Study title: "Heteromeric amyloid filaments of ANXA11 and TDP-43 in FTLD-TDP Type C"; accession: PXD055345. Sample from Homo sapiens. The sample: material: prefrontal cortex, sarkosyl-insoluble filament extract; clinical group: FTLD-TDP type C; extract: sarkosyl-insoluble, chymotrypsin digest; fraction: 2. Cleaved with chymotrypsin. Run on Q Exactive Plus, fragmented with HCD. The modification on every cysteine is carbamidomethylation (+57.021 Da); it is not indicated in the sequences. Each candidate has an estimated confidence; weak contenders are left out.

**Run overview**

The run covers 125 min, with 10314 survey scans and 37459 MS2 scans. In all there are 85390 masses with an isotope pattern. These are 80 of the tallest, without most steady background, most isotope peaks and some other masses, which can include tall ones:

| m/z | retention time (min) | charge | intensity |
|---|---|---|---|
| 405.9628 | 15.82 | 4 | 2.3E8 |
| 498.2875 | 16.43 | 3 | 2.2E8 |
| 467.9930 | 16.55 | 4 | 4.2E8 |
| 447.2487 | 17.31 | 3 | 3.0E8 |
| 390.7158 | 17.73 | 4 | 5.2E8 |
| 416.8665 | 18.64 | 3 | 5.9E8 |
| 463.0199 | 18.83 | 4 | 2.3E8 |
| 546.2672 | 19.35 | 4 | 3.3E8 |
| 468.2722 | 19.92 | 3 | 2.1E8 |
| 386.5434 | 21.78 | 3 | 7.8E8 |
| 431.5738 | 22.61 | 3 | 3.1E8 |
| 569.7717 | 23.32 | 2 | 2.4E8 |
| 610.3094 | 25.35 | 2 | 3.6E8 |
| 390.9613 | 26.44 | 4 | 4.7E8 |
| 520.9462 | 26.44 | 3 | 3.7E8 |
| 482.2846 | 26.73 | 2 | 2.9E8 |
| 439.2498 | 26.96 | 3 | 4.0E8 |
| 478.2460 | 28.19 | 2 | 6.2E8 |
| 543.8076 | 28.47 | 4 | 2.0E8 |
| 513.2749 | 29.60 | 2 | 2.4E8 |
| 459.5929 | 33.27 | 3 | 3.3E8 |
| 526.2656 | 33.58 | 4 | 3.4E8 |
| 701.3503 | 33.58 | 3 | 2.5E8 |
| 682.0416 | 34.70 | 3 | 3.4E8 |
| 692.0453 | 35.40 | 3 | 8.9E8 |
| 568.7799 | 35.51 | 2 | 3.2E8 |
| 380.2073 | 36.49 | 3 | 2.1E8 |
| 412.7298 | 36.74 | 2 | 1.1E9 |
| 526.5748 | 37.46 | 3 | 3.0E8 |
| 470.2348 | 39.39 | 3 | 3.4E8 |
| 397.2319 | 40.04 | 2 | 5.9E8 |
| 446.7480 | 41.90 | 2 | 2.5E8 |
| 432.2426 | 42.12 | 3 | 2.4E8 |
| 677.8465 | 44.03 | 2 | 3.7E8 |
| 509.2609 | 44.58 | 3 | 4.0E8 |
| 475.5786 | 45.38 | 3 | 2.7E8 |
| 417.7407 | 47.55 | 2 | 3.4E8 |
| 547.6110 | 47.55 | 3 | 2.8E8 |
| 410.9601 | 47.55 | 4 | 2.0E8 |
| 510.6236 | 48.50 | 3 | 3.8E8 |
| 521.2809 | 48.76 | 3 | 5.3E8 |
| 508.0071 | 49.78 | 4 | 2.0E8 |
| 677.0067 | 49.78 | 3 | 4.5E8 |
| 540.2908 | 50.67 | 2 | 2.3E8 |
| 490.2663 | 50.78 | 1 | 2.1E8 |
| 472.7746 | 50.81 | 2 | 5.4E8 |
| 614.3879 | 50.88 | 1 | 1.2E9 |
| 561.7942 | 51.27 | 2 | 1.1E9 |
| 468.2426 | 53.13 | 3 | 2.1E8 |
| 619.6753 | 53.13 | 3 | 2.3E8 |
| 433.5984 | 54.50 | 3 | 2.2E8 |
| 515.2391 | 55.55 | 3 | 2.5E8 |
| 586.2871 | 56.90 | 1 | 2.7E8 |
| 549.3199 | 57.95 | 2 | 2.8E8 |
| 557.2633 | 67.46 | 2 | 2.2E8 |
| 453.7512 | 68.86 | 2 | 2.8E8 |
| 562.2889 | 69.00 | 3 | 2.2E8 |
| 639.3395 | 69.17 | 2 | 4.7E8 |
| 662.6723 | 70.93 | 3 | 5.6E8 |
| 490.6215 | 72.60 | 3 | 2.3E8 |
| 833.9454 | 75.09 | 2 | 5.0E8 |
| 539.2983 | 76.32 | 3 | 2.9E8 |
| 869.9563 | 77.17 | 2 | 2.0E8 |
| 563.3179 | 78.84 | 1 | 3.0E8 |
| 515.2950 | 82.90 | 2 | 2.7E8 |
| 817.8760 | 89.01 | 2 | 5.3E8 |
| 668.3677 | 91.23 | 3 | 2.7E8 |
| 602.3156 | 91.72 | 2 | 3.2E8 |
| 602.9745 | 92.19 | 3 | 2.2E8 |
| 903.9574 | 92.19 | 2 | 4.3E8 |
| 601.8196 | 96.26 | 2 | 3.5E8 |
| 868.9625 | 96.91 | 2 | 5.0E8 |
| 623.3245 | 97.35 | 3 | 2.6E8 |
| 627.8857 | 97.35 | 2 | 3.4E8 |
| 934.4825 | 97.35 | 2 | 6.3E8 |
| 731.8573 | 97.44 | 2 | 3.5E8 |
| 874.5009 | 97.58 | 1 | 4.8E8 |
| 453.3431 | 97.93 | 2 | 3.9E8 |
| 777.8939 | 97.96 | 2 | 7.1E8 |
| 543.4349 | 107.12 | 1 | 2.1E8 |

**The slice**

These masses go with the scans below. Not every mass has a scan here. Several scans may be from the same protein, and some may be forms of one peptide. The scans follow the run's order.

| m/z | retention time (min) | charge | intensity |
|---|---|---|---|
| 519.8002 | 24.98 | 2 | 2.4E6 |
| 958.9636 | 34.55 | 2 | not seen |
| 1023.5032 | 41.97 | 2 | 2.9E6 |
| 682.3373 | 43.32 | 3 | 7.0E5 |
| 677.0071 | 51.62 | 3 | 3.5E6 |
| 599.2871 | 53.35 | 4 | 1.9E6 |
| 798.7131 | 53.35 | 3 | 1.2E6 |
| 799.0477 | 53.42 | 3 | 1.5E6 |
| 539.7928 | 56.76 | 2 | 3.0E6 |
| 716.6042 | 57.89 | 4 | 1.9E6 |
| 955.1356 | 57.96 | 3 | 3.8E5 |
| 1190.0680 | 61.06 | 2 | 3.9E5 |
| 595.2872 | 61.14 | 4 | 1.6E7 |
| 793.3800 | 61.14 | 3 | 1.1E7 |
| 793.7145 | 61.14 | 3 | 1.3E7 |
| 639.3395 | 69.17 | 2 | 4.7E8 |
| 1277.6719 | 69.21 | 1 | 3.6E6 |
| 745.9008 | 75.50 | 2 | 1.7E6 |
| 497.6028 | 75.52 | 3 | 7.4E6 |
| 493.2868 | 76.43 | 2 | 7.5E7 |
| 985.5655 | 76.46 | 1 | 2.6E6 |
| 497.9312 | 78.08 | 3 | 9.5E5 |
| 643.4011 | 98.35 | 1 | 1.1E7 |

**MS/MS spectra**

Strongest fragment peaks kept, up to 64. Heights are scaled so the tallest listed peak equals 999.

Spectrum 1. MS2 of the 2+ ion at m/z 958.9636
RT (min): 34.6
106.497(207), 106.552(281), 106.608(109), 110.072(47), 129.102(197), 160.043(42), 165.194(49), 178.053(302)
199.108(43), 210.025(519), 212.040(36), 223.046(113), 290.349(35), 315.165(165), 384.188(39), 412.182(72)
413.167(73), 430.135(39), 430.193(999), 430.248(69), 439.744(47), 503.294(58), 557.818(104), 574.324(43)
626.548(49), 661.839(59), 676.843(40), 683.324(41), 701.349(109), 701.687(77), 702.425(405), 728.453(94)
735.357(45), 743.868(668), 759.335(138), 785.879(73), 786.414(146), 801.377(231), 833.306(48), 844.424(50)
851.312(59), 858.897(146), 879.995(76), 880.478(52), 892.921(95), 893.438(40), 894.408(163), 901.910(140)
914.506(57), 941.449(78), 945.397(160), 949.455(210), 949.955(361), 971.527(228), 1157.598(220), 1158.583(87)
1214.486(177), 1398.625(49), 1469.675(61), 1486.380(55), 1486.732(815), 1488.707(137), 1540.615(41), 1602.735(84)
Ranked matches:
1. KADDPTMGEGPDKARSQL as its M+1 isotope (very high)
Assigned peaks: internal PT (199.108), b3 (315.165), b4-H2O (412.182), b4-NH3 (413.167), b4 (430.193), y4 (503.294), y5 (574.324), y6 (702.425), y14-NH3^2 (735.357), y14^2 (743.868), b7 (759.335), y15^2 (801.377), y16^2 (858.897), b17^2 (892.921), y17^2 (894.408), y8 (914.506), b9 (945.397), parent-H2O^2 (949.455), parent-NH3^2 (949.955), y9 (971.527), y11 (1157.598), y14 (1486.732)

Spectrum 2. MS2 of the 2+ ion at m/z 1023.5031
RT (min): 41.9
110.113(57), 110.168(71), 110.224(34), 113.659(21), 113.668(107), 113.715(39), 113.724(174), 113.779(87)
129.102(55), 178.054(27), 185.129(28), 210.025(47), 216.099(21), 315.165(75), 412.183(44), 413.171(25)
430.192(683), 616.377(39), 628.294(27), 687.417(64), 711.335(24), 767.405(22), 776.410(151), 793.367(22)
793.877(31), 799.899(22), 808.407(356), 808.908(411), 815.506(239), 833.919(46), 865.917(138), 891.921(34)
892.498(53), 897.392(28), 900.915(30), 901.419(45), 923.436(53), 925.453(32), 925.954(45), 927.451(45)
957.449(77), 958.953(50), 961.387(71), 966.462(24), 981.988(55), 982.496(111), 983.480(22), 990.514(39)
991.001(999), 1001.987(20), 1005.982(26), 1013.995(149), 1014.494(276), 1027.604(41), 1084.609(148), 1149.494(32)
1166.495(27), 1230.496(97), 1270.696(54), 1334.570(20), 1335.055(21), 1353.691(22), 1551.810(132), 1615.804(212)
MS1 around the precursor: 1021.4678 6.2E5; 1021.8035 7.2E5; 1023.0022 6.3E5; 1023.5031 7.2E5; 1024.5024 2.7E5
Ranked matches:
1. KADDPTM(ox)GEGPDKARSQLL as its M+1 isotope (very high)
Assigned peaks: internal SQ (216.099), b3 (315.165), b4-H2O (412.183), b4-NH3 (413.171), b4 (430.192), y5 (616.377), b6 (628.294), y6 (687.417), b7-CH4SO (711.335), y15-CH4SO^2 (776.410), b15^2 (793.367), y15-NH3^2 (799.899), y15^2 (808.407), y15^2 M+1 (808.908), y7 (815.506), y16-CH4SO^2 (833.919), y16^2 (865.917), b17-H2O^2 (891.921), b9-CH4SO (897.392), b17^2 (900.915), b17^2 M+1 (901.419), y17^2 (923.436), b18^2 (957.449), y18^2 (958.953), b9 (961.387), parent-CH4SO^2 (991.001), parent-H2O^2 (1013.995), parent-NH3^2 (1014.494), y9 (1027.604), y10 (1084.609), b12-CH4SO (1166.495), b12 (1230.496), y15-CH4SO (1551.810), y15 (1615.804)

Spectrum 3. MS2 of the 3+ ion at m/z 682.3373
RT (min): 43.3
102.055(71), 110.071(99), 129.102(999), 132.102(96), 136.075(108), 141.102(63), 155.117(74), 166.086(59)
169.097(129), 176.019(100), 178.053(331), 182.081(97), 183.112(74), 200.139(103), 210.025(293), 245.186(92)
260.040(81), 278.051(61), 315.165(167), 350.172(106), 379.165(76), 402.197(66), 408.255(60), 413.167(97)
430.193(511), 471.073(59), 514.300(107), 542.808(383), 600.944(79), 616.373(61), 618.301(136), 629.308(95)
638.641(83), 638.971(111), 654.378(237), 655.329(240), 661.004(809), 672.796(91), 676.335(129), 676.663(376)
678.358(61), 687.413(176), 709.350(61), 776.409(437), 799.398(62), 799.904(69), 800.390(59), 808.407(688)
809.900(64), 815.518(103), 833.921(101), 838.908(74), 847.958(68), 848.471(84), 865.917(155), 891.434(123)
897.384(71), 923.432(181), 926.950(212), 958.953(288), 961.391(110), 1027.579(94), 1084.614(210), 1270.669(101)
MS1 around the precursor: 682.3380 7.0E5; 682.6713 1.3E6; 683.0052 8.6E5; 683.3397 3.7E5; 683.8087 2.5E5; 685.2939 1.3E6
Ranked matches:
1. KADDPTM(ox)GEGPDKARSQLL (very high)
Assigned peaks: immonium E (102.055), y1 (132.102), b2-NH3 (183.112), b2 (200.139), y2 (245.186), b3 (315.165), b7-H2O^2 (379.165), a4 (402.197), y7^2 (408.255), b4-NH3 (413.167), b4 (430.193), y9^2 (514.300), y10^2 (542.808), y5 (616.373), parent-CH4SO^3 (661.004), parent-H2O^3 (676.335), parent-NH3^3 (676.663), y6 (687.413), y13^2 (709.350), y15-CH4SO^2 (776.409), y15-H2O^2 (799.398), y15-NH3^2 (799.904), y15^2 (808.407), y7 (815.518), y16-CH4SO^2 (833.921), y16^2 (865.917), y17-CH4SO^2 (891.434), y17^2 (923.432), y18-CH4SO^2 (926.950), y18^2 (958.953), b9 (961.391), y9 (1027.579), y10 (1084.614), y12 (1270.669)

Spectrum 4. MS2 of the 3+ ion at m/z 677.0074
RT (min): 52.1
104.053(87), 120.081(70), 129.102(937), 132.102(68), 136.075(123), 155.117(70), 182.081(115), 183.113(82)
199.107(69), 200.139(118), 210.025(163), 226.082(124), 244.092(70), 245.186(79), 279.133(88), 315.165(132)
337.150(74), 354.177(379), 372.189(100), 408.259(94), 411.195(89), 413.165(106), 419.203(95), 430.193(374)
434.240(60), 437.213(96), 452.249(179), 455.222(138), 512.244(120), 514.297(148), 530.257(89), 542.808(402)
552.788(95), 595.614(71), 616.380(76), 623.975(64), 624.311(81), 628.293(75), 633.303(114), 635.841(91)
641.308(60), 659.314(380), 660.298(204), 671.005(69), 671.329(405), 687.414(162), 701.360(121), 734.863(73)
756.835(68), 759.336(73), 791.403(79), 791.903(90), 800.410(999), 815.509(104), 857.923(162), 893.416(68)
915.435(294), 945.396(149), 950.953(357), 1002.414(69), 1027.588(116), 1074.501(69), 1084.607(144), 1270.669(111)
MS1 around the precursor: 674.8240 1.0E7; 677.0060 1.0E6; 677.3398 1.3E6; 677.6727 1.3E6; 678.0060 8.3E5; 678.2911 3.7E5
Compared with scan 3, this peptide measures about 15.99 Da lighter. Shared peaks include scan 3's y6, y7, y7^2, y9, y9^2, y10, y10^2 and y12. Moved by the same mass, divided by the ion's charge: scan 3's b9 to 945.396, y13^2 to 701.360, y15^2 to 800.410, y16^2 to 857.923, y17^2 to 915.435.
Ranked matches:
1. KADDPTMGEGPDKARSQLL (very high)
Assigned peaks: immonium M (104.053), y1 (132.102), b2-NH3 (183.113), internal PT (199.107), b2 (200.139), internal GEG-H2O (226.082), internal GEG (244.092), y2 (245.186), b3 (315.165), y7^2 (408.259), b4-NH3 (413.165), b4 (430.193), y9^2 (514.297), y10^2 (542.808), y5 (616.380), b6 (628.293), y12^2 (635.841), parent-H2O^3 (671.005), parent-NH3^3 (671.329), y6 (687.414), y13^2 (701.360), b7 (759.336), y15-H2O^2 (791.403), y15-NH3^2 (791.903), y15^2 (800.410), y7 (815.509), y16^2 (857.923), y17^2 (915.435), b9 (945.396), y18^2 (950.953), b10 (1002.414), y9 (1027.588), y10 (1084.607), y12 (1270.669)

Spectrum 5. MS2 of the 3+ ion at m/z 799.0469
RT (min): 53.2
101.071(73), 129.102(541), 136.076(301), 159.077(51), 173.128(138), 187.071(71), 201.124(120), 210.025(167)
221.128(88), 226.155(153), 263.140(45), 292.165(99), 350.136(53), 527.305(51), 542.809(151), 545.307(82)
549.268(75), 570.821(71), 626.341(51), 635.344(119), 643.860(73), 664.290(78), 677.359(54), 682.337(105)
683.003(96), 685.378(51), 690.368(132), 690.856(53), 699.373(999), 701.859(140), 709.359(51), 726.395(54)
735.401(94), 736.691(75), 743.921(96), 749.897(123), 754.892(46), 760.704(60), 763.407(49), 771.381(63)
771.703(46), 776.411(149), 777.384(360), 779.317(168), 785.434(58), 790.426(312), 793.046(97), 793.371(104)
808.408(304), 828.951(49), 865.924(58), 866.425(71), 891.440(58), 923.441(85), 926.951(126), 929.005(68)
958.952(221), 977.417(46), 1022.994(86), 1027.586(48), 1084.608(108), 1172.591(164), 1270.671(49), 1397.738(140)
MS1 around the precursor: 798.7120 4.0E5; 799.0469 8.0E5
Ranked matches:
1. DAYKADDPTM(ox)GEGPDKARSQLL as its M+1 isotope (high)
Assigned peaks: immonium Q (101.071), immonium Y (136.076), a2 (159.077), b2 (187.071), b3 (350.136), y10^2 (542.809), b5 (549.268), b6 (664.290), y13-CH4SO^2 (677.359), y19^3 (682.337), y13^2 (709.359), y20^3 (736.691), y15-CH4SO^2 (776.411), b7 (779.317), parent-NH3^3 (793.046), y15^2 (808.408), y16^2 (865.924), y16^2 M+1 (866.425), y17-CH4SO^2 (891.440), y17^2 (923.441), y18-CH4SO^2 (926.951), y18^2 (958.952), b9 (977.417), y19^2 (1022.994), y9 (1027.586), y10 (1084.608), y12 (1270.671)

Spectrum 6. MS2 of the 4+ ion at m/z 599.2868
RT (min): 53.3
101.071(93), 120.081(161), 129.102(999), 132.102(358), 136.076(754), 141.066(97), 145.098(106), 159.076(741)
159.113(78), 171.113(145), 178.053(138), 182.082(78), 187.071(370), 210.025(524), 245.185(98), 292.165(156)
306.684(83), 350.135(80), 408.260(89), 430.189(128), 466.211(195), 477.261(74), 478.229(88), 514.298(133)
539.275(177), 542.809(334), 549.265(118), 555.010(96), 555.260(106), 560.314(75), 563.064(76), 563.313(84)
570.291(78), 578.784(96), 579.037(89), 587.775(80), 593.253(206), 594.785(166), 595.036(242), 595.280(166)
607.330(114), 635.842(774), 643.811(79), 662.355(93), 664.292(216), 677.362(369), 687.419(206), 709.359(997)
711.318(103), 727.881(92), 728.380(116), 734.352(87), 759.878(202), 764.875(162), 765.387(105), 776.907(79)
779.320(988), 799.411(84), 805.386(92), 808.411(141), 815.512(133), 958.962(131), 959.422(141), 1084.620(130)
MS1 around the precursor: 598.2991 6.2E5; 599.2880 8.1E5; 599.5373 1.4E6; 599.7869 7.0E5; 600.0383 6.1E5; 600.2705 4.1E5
Relative to scan 3, the neutral mass is about 349.13 Da heavier. Shared peaks include scan 3's y7, y7^2, y9^2, y10, y10^2, y13^2, y15^2 and y18^2. Moved by the same mass: scan 3's b2 to 549.265 (b5 here), b3 to 664.292 (b6 here), b4 to 779.320 (b7 here).
Ranked matches:
1. DAYKADDPTM(ox)GEGPDKARSQLL (very high)
Assigned peaks: immonium Q (101.071), y1 (132.102), immonium Y (136.076), a2 (159.076), b2 (187.071), y2 (245.185), internal YK (292.165), b3 (350.135), y7^2 (408.260), b4 (478.229), y9^2 (514.298), y15^3 (539.275), y10^2 (542.809), b5 (549.265), parent-H2O^4 (594.785), parent-NH3^4 (595.036), y11^2 (607.330), y12^2 (635.842), b6 (664.292), y13-CH4SO^2 (677.362), y6 (687.419), y13^2 (709.359), y14-CH4SO^2 (727.881), y14-CH4SO^2 M+1 (728.380), y14^2 (759.878), b7 (779.320), y15-H2O^2 (799.411), y15^2 (808.411), y7 (815.512), y18^2 (958.962), b9-H2O (959.422), y10 (1084.620)

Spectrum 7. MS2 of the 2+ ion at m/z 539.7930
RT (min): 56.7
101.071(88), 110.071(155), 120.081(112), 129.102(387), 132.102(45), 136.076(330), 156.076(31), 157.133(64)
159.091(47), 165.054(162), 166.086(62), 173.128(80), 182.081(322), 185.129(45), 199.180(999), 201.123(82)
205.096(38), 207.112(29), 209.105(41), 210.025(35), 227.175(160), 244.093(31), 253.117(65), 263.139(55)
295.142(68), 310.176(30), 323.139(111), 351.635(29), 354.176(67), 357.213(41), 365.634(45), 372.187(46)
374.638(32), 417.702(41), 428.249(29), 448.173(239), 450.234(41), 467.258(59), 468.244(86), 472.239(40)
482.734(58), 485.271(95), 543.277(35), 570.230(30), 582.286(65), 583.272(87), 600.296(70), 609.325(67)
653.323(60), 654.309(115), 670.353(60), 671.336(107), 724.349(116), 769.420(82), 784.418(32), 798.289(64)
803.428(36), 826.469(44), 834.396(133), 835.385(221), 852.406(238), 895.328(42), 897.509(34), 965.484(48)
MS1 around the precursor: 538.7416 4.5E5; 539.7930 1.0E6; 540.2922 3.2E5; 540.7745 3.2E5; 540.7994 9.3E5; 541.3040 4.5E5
Ranked matches:
1. LIQDKLDAY (very high)
Assigned peaks: immonium Q (101.071), immonium Y (136.076), y1 (182.081), a2 (199.180), b2 (227.175), internal QD (244.093), y2 (253.117), internal DKL (357.213), internal QDK (372.187), y7-H2O^2 (417.702), internal KLDA (428.249), internal DKLD (472.239), internal IQDK (485.271), y5 (609.325), y6 (724.349), b7 (826.469), y7-H2O (834.396), y7-NH3 (835.385), y7 (852.406), b8 (897.509), y8 (965.484)

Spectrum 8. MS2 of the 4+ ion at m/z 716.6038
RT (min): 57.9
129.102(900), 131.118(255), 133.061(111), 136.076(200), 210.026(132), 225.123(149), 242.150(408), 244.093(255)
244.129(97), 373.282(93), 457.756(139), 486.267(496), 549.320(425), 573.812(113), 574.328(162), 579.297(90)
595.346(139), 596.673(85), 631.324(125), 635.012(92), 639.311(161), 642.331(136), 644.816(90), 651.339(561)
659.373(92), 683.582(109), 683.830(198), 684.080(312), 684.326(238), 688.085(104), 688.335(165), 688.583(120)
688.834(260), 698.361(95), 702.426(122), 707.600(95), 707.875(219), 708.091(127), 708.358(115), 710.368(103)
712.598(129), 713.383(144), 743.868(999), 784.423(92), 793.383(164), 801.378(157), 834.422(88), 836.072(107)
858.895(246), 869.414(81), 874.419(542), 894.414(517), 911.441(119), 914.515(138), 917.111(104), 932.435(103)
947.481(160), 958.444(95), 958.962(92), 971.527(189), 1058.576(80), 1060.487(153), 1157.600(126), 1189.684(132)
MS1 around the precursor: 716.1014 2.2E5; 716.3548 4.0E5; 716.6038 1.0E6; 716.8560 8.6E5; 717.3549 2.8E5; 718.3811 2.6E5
Ranked matches:
1. IQDKLDAYKADDPTMGEGPDKARSQL as its M+1 isotope (very high)
Assigned peaks: immonium Y (136.076), b2-NH3 (225.123), b2 (242.150), internal QD (244.093), internal DK (244.129), y8^2 (457.756), y9^2 (486.267), b10^2 (573.812), y5 (574.328), y11^2 (579.297), b11^2 (631.324), y18^3 (639.311), y12^2 (644.816), y25^4 (688.085), y25^4 M+1 (688.335), y25^4 M+2 (688.583), b12^2 (688.834), y6 (702.426), b6 (713.383), y14^2 (743.868), b7 (784.423), y22^3 (793.383), y15^2 (801.378), y23^3 (836.072), y16^2 (858.895), y24^3 (874.419), y17^2 (894.414), y8 (914.515), y25^3 (917.111), b8 (947.481), y9 (971.527), y11 (1157.600)

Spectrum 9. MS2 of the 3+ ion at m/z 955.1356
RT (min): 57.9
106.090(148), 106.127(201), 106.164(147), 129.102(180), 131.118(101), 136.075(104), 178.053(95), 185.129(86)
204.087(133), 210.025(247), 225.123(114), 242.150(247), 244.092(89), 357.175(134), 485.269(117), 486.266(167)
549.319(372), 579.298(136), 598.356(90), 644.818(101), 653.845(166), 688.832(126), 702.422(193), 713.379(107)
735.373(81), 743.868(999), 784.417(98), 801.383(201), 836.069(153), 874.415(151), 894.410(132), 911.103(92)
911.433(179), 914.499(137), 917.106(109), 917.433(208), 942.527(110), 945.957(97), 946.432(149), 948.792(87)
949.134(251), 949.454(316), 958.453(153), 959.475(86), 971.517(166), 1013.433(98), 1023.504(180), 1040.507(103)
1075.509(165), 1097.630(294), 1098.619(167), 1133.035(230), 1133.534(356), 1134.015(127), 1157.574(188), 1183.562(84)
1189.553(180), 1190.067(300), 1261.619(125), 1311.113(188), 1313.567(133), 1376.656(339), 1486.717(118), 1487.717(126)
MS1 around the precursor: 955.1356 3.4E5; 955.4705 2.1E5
Ranked matches:
1. IQDKLDAYKADDPTMGEGPDKARSQL as its M+1 isotope (very high)
Assigned peaks: immonium Y (136.075), b2-NH3 (225.123), b2 (242.150), internal QD (244.092), b3 (357.175), b4 (485.269), y9^2 (486.266), y11^2 (579.298), b5 (598.356), y12^2 (644.818), b12^2 (688.832), y6 (702.422), b6 (713.379), y14^2 (743.868), b7 (784.417), y15^2 (801.383), y23^3 (836.069), y24^3 (874.415), y17^2 (894.410), y8 (914.499), y25^3 (917.106), y25^3 M+1 (917.433), b17^2 (946.432), parent-H2O^3 (948.792), parent-NH3^3 (949.134), y18-H2O^2 (949.454), y18^2 (958.453), y9 (971.517), y20^2 (1075.509), y21^2 (1133.035), y21^2 M+1 (1133.534), y11 (1157.574), y22^2 (1189.553), b11 (1261.619), y24^2 (1311.113), b12 (1376.656), y14 (1486.717), y14 M+1 (1487.717)

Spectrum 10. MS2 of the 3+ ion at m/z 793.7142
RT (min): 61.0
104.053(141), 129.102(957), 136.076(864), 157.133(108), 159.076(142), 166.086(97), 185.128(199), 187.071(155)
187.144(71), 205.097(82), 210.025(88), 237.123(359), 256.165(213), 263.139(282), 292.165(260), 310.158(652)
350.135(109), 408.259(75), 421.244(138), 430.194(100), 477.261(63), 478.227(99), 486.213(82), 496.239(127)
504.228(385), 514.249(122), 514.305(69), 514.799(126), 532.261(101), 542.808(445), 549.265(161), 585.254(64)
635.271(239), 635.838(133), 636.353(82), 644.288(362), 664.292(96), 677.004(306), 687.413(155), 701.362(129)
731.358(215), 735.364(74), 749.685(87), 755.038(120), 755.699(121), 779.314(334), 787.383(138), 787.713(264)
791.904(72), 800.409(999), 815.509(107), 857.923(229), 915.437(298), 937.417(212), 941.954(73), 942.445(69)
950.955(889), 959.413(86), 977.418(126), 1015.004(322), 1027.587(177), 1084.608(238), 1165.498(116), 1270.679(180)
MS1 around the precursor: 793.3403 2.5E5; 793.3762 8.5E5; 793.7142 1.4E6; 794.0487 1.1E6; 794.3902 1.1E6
Ranked matches:
1. DAYKADDPTMGEGPDKARSQLL as its M+1 isotope (very high)
Assigned peaks: immonium M (104.053), immonium Y (136.076), a2 (159.076), b2 (187.071), internal YK (292.165), b3 (350.135), y7^2 (408.259), internal KADD (430.194), b4 (478.227), y10^2 (542.808), b5 (549.265), y12^2 (635.838), b6 (664.292), y19^3 (677.004), y6 (687.413), y13^2 (701.362), y20^3 (731.358), y21^3 (755.038), b7 (779.314), parent-H2O^3 (787.383), parent-H2O^3 M+1 (787.713), y15-NH3^2 (791.904), y15^2 (800.409), y7 (815.509), y16^2 (857.923), y17^2 (915.437), y18-H2O^2 (941.954), y18-NH3^2 (942.445), y18^2 (950.955), b9-H2O (959.413), b9 (977.418), y19^2 (1015.004), y9 (1027.587), y10 (1084.608), y12 (1270.679)

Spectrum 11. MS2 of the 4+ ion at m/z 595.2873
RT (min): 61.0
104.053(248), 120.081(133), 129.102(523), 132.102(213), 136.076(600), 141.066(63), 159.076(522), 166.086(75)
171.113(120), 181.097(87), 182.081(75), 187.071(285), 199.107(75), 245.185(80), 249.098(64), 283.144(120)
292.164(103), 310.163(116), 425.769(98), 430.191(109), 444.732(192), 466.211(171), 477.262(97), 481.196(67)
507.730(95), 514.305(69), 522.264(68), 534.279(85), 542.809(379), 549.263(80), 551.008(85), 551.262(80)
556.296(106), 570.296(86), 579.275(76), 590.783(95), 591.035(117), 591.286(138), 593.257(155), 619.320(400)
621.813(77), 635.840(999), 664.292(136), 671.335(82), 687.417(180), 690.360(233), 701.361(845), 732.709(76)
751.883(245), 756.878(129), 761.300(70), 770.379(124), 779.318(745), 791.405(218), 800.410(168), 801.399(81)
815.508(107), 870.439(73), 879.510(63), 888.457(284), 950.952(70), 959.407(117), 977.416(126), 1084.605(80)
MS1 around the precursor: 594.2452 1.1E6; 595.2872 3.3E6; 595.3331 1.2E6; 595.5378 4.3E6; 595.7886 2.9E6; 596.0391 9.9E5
Compared with scan 6, this peptide measures about 16.00 Da lighter. Recurring here: scan 6's b7, y1, y2, y6, y7, y10, y10^2 and y12^2. Shifted by that mass, divided by the ion's charge: scan 6's y13^2 to 701.361, y14^2 to 751.883, y15^2 to 800.410, y18^2 to 950.952.
Ranked matches:
1. DAYKADDPTMGEGPDKARSQLL (very high)
Assigned peaks: immonium M (104.053), y1 (132.102), immonium Y (136.076), a2 (159.076), internal PT-CO (171.113), internal PT-H2O (181.097), b2 (187.071), internal PT (199.107), y2 (245.185), internal YK (292.164), internal KADD (430.191), y10^2 (542.809), b5 (549.263), parent-H2O^4 (590.783), parent-NH3^4 (591.035), parent-NH3^4 M+1 (591.286), y12^2 (635.840), b6 (664.292), y6 (687.417), y13^2 (701.361), y14^2 (751.883), b7 (779.318), y15-H2O^2 (791.405), y15^2 (800.410), y7 (815.508), y18^2 (950.952), b9-H2O (959.407), b9 (977.416), y10 (1084.605)

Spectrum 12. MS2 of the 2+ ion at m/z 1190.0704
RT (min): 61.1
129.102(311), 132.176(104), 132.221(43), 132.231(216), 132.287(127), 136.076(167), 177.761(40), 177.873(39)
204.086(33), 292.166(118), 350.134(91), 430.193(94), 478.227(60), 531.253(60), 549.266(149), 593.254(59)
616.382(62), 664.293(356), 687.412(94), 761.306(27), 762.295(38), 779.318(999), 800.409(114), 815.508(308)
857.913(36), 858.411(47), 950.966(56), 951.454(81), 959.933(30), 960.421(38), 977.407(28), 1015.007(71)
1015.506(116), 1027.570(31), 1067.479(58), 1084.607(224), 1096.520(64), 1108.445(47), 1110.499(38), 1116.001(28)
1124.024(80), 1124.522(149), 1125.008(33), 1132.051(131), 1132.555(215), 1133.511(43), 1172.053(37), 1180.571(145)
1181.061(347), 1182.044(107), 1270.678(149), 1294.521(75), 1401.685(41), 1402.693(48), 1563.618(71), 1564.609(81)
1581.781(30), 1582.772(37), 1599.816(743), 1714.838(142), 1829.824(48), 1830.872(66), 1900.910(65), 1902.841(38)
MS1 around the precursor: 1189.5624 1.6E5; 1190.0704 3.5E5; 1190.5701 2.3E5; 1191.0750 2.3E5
Ranked matches:
1. DAYKADDPTMGEGPDKARSQLL as its M+1 isotope (very high)
Assigned peaks: immonium Y (136.076), internal YK (292.166), b3 (350.134), internal KADD (430.193), b4 (478.227), b5-H2O (531.253), b5 (549.266), y5 (616.382), b6 (664.293), y6 (687.412), b7-H2O (761.306), b7-NH3 (762.295), b7 (779.318), y15^2 (800.409), y7 (815.508), y16^2 (857.913), y16^2 M+1 (858.411), y18^2 (950.966), b18^2 (959.933), b9 (977.407), y19^2 (1015.007), y19^2 M+1 (1015.506), y9 (1027.570), b20^2 (1067.479), y10 (1084.607), y20^2 (1096.520), b10 (1108.445), b21^2 (1124.024), b21^2 M+1 (1124.522), y21^2 (1132.051), y21^2 M+1 (1132.555), parent-H2O^2 (1180.571), parent-NH3^2 (1181.061), y12 (1270.678), b12 (1294.521), b15 (1563.618), b15 M+1 (1564.609), y15-H2O (1581.781), y15-NH3 (1582.772), y15 (1599.816), y16 (1714.838), y18 (1900.910)

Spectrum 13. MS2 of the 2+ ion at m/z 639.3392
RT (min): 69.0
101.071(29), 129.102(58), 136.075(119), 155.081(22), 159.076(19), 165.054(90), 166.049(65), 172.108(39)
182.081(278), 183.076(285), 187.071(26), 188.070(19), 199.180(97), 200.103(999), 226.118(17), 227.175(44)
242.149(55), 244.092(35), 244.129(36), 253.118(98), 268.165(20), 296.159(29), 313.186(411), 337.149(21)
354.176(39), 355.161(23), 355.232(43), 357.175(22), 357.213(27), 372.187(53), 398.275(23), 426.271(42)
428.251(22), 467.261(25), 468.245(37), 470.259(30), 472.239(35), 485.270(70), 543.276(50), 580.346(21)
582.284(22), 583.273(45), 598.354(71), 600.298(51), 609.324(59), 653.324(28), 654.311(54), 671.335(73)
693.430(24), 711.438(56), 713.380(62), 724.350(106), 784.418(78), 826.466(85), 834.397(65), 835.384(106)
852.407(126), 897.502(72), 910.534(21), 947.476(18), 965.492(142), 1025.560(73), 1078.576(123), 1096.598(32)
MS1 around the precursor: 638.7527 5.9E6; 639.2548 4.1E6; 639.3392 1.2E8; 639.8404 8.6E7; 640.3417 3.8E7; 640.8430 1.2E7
Relative to scan 7, this peptide measures about 199.09 Da heavier. Shared peaks include scan 7's y1, y2, y5, y6, y7 and y8. Shifted by that mass: scan 7's b2 to 426.271 (b4 here), b7 to 1025.560 (b9 here), b8 to 1096.598 (b10 here).
Ranked matches:
1. AQLIQDKLDAY (very high)
Assigned peaks: immonium Q (101.071), immonium Y (136.075), internal DA-CO (159.076), a2 (172.108), y1 (182.081), b2-NH3 (183.076), internal DA (187.071), internal LI-CO (199.180), b2 (200.103), internal LI (227.175), internal QL (242.149), internal QD (244.092), internal DK (244.129), y2 (253.118), b3-NH3 (296.159), b3 (313.186), internal QLI (355.232), internal IQD (357.175), internal DKL (357.213), internal QDK (372.187), a4 (398.275), b4 (426.271), internal KLDA (428.251), internal LIQD (470.259), internal DKLD (472.239), internal IQDK (485.270), y5 (609.324), y6 (724.350), y7-H2O (834.397), y7-NH3 (835.384), y7 (852.407), b8 (910.534), y8-H2O (947.476), y8 (965.492), b9 (1025.560), y9 (1078.576), b10 (1096.598)

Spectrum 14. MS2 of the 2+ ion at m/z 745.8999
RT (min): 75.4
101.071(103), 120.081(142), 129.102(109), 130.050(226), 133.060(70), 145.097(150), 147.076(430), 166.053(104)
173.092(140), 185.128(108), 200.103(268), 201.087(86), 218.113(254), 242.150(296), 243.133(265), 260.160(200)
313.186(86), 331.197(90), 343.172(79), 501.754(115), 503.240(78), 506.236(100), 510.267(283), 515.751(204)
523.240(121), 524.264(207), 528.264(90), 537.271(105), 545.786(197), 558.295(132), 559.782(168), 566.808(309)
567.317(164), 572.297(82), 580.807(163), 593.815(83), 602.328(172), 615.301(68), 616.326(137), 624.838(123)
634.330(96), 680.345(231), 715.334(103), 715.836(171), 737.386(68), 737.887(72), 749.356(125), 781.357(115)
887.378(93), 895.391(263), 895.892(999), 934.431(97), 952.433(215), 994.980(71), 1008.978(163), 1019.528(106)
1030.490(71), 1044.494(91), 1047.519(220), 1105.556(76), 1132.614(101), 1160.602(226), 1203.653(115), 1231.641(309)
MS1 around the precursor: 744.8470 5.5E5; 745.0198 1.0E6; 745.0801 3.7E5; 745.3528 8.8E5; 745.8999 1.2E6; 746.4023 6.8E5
Ranked matches:
1. RGEYKDNALLAQL (very high)
Assigned peaks: immonium Q (101.071), y2-H2O (242.150), y2-NH3 (243.133), y2 (260.160), y3-H2O (313.186), y3 (331.197), b3 (343.172), b4 (506.236), b9-NH3^2 (515.751), b9^2 (524.264), b10-NH3^2 (572.297), b10^2 (580.807), b11^2 (616.326), b5 (634.330), parent-NH3^2 (737.386), parent-NH3^2 M+1 (737.887), b6 (749.356), b8 (934.431), a9 (1019.528), b9-NH3 (1030.490), b9 (1047.519), a10 (1132.614), b10 (1160.602), a11 (1203.653), b11 (1231.641)

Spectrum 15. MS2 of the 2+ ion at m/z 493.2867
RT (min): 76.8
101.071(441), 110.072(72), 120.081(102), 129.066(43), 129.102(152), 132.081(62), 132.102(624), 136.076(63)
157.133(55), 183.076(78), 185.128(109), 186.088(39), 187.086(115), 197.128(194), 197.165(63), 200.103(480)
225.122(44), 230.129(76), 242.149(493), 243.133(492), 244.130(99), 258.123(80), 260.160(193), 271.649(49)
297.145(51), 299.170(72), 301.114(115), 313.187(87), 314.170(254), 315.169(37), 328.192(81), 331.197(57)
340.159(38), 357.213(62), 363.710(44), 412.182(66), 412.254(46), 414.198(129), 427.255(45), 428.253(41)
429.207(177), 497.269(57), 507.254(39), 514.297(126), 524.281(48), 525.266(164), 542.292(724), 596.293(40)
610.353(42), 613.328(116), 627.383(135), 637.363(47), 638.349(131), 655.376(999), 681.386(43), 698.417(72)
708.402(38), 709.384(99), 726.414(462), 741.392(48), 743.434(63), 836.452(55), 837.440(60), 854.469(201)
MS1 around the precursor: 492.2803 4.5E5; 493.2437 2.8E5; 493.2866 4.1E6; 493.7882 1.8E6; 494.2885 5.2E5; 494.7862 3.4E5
Against scan 14, this peptide measures about 505.23 Da lighter. Recurring here: scan 14's y2 and y3. Moved by the same mass, divided by the ion's charge: scan 14's b6 to 244.130 (b2 here), b8 to 429.207 (b4 here), b9 to 542.292 (b5 here), b9^2 to 271.649 (b5^2 here), b10 to 655.376 (b6 here).
Ranked matches:
1. KDNALLAQL (very high)
Assigned peaks: immonium Q (101.071), y1 (132.102), internal AL-CO (157.133), internal AL (185.128), internal NA (186.088), internal AQ (200.103), y2-H2O (242.149), y2-NH3 (243.133), b2 (244.130), y2 (260.160), b5^2 (271.649), internal NAL (299.170), internal DNA (301.114), y3-H2O (313.187), y3-NH3 (314.170), b6^2 (328.192), y3 (331.197), b3-H2O (340.159), b7^2 (363.710), b4-NH3 (412.182), internal NALL (412.254), internal DNAL (414.198), y4-NH3 (427.255), b4 (429.207), a5 (514.297), b5-H2O (524.281), b5-NH3 (525.266), b5 (542.292), a6 (627.383), b6-H2O (637.363), b6-NH3 (638.349), b6 (655.376), a7 (698.417), b7-H2O (708.402), b7-NH3 (709.384), b7 (726.414), b8-NH3 (837.440), b8 (854.469)

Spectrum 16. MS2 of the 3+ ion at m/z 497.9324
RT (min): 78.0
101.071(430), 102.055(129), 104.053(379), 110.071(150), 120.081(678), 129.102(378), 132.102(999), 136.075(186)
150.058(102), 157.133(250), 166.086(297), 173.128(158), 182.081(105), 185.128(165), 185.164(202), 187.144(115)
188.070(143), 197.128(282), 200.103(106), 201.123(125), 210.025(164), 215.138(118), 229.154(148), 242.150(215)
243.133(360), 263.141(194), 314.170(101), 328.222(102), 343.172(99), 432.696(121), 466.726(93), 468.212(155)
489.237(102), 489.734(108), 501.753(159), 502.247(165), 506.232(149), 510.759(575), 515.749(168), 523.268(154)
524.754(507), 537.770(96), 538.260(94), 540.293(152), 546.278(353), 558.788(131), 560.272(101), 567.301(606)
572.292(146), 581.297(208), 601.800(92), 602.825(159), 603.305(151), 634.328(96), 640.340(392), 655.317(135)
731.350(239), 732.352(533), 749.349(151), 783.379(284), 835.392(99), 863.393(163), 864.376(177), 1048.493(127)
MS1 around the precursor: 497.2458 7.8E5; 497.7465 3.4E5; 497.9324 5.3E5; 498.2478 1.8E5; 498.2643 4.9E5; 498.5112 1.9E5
Against scan 14, this peptide measures about 0.99 Da heavier. The peaks in common include scan 14's b3, b4, b5 and b6. Moved by the same mass, divided by the ion's charge: scan 14's b9 to 1048.493, b9^2 to 524.754, b10^2 to 581.297.
Ranked matches:
1. RGEYKDN(deam)ALLAQL (very high)
Assigned peaks: immonium Q (101.071), immonium E (102.055), y1 (132.102), immonium Y (136.075), y2-H2O (242.150), y2-NH3 (243.133), y3-NH3 (314.170), b3 (343.172), b7^2 (432.696), b8^2 (468.212), b4 (506.232), b9-H2O^2 (515.749), b9^2 (524.754), b10-H2O^2 (572.292), b10^2 (581.297), b5 (634.328), b6-H2O (731.350), b6 (749.349), b7 (864.376), b9 (1048.493)

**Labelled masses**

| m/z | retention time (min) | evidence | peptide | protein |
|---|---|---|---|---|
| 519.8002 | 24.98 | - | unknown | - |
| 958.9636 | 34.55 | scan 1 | KADDPTMGEGPDKARSQL as its M+1 isotope | STXBP1 |
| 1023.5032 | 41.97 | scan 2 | KADDPTM(ox)GEGPDKARSQLL as its M+1 isotope | STXBP1 |
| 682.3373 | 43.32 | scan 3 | KADDPTM(ox)GEGPDKARSQLL | STXBP1 |
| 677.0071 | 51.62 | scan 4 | KADDPTMGEGPDKARSQLL | STXBP1 |
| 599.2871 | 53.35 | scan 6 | DAYKADDPTM(ox)GEGPDKARSQLL | STXBP1 |
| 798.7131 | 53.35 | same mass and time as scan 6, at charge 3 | DAYKADDPTM(ox)GEGPDKARSQLL | STXBP1 |
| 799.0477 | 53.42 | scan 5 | DAYKADDPTM(ox)GEGPDKARSQLL as its M+1 isotope | STXBP1 |
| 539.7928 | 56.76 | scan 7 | LIQDKLDAY | STXBP1 |
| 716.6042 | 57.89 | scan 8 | IQDKLDAYKADDPTMGEGPDKARSQL as its M+1 isotope | STXBP1 |
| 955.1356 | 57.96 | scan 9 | IQDKLDAYKADDPTMGEGPDKARSQL as its M+1 isotope | STXBP1 |
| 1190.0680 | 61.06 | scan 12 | DAYKADDPTMGEGPDKARSQLL as its M+1 isotope | STXBP1 |
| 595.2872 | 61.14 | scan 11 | DAYKADDPTMGEGPDKARSQLL | STXBP1 |
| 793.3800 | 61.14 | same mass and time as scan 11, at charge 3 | DAYKADDPTMGEGPDKARSQLL | STXBP1 |
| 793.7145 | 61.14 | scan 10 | DAYKADDPTMGEGPDKARSQLL as its M+1 isotope | STXBP1 |
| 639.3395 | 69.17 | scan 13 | AQLIQDKLDAY | STXBP1 |
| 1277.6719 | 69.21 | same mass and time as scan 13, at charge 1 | AQLIQDKLDAY | STXBP1 |
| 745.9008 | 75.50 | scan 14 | RGEYKDNALLAQL | STXBP1 |
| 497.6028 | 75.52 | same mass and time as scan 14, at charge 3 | RGEYKDNALLAQL | STXBP1 |
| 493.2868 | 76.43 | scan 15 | KDNALLAQL | STXBP1 |
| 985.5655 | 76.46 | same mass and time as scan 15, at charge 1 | KDNALLAQL | STXBP1 |
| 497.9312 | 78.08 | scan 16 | RGEYKDN(deam)ALLAQL | STXBP1 |
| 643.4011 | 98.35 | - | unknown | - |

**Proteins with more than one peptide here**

- Scans 1, 2, 3, 4, 5, 6, 7, 8, 9, 10, 11, 12, 13, 14, 15 and 16: 8 peptides of Syntaxin-binding protein 1 (STXBP1, P61764). These scans cover residues 192-231 of its 594 residues.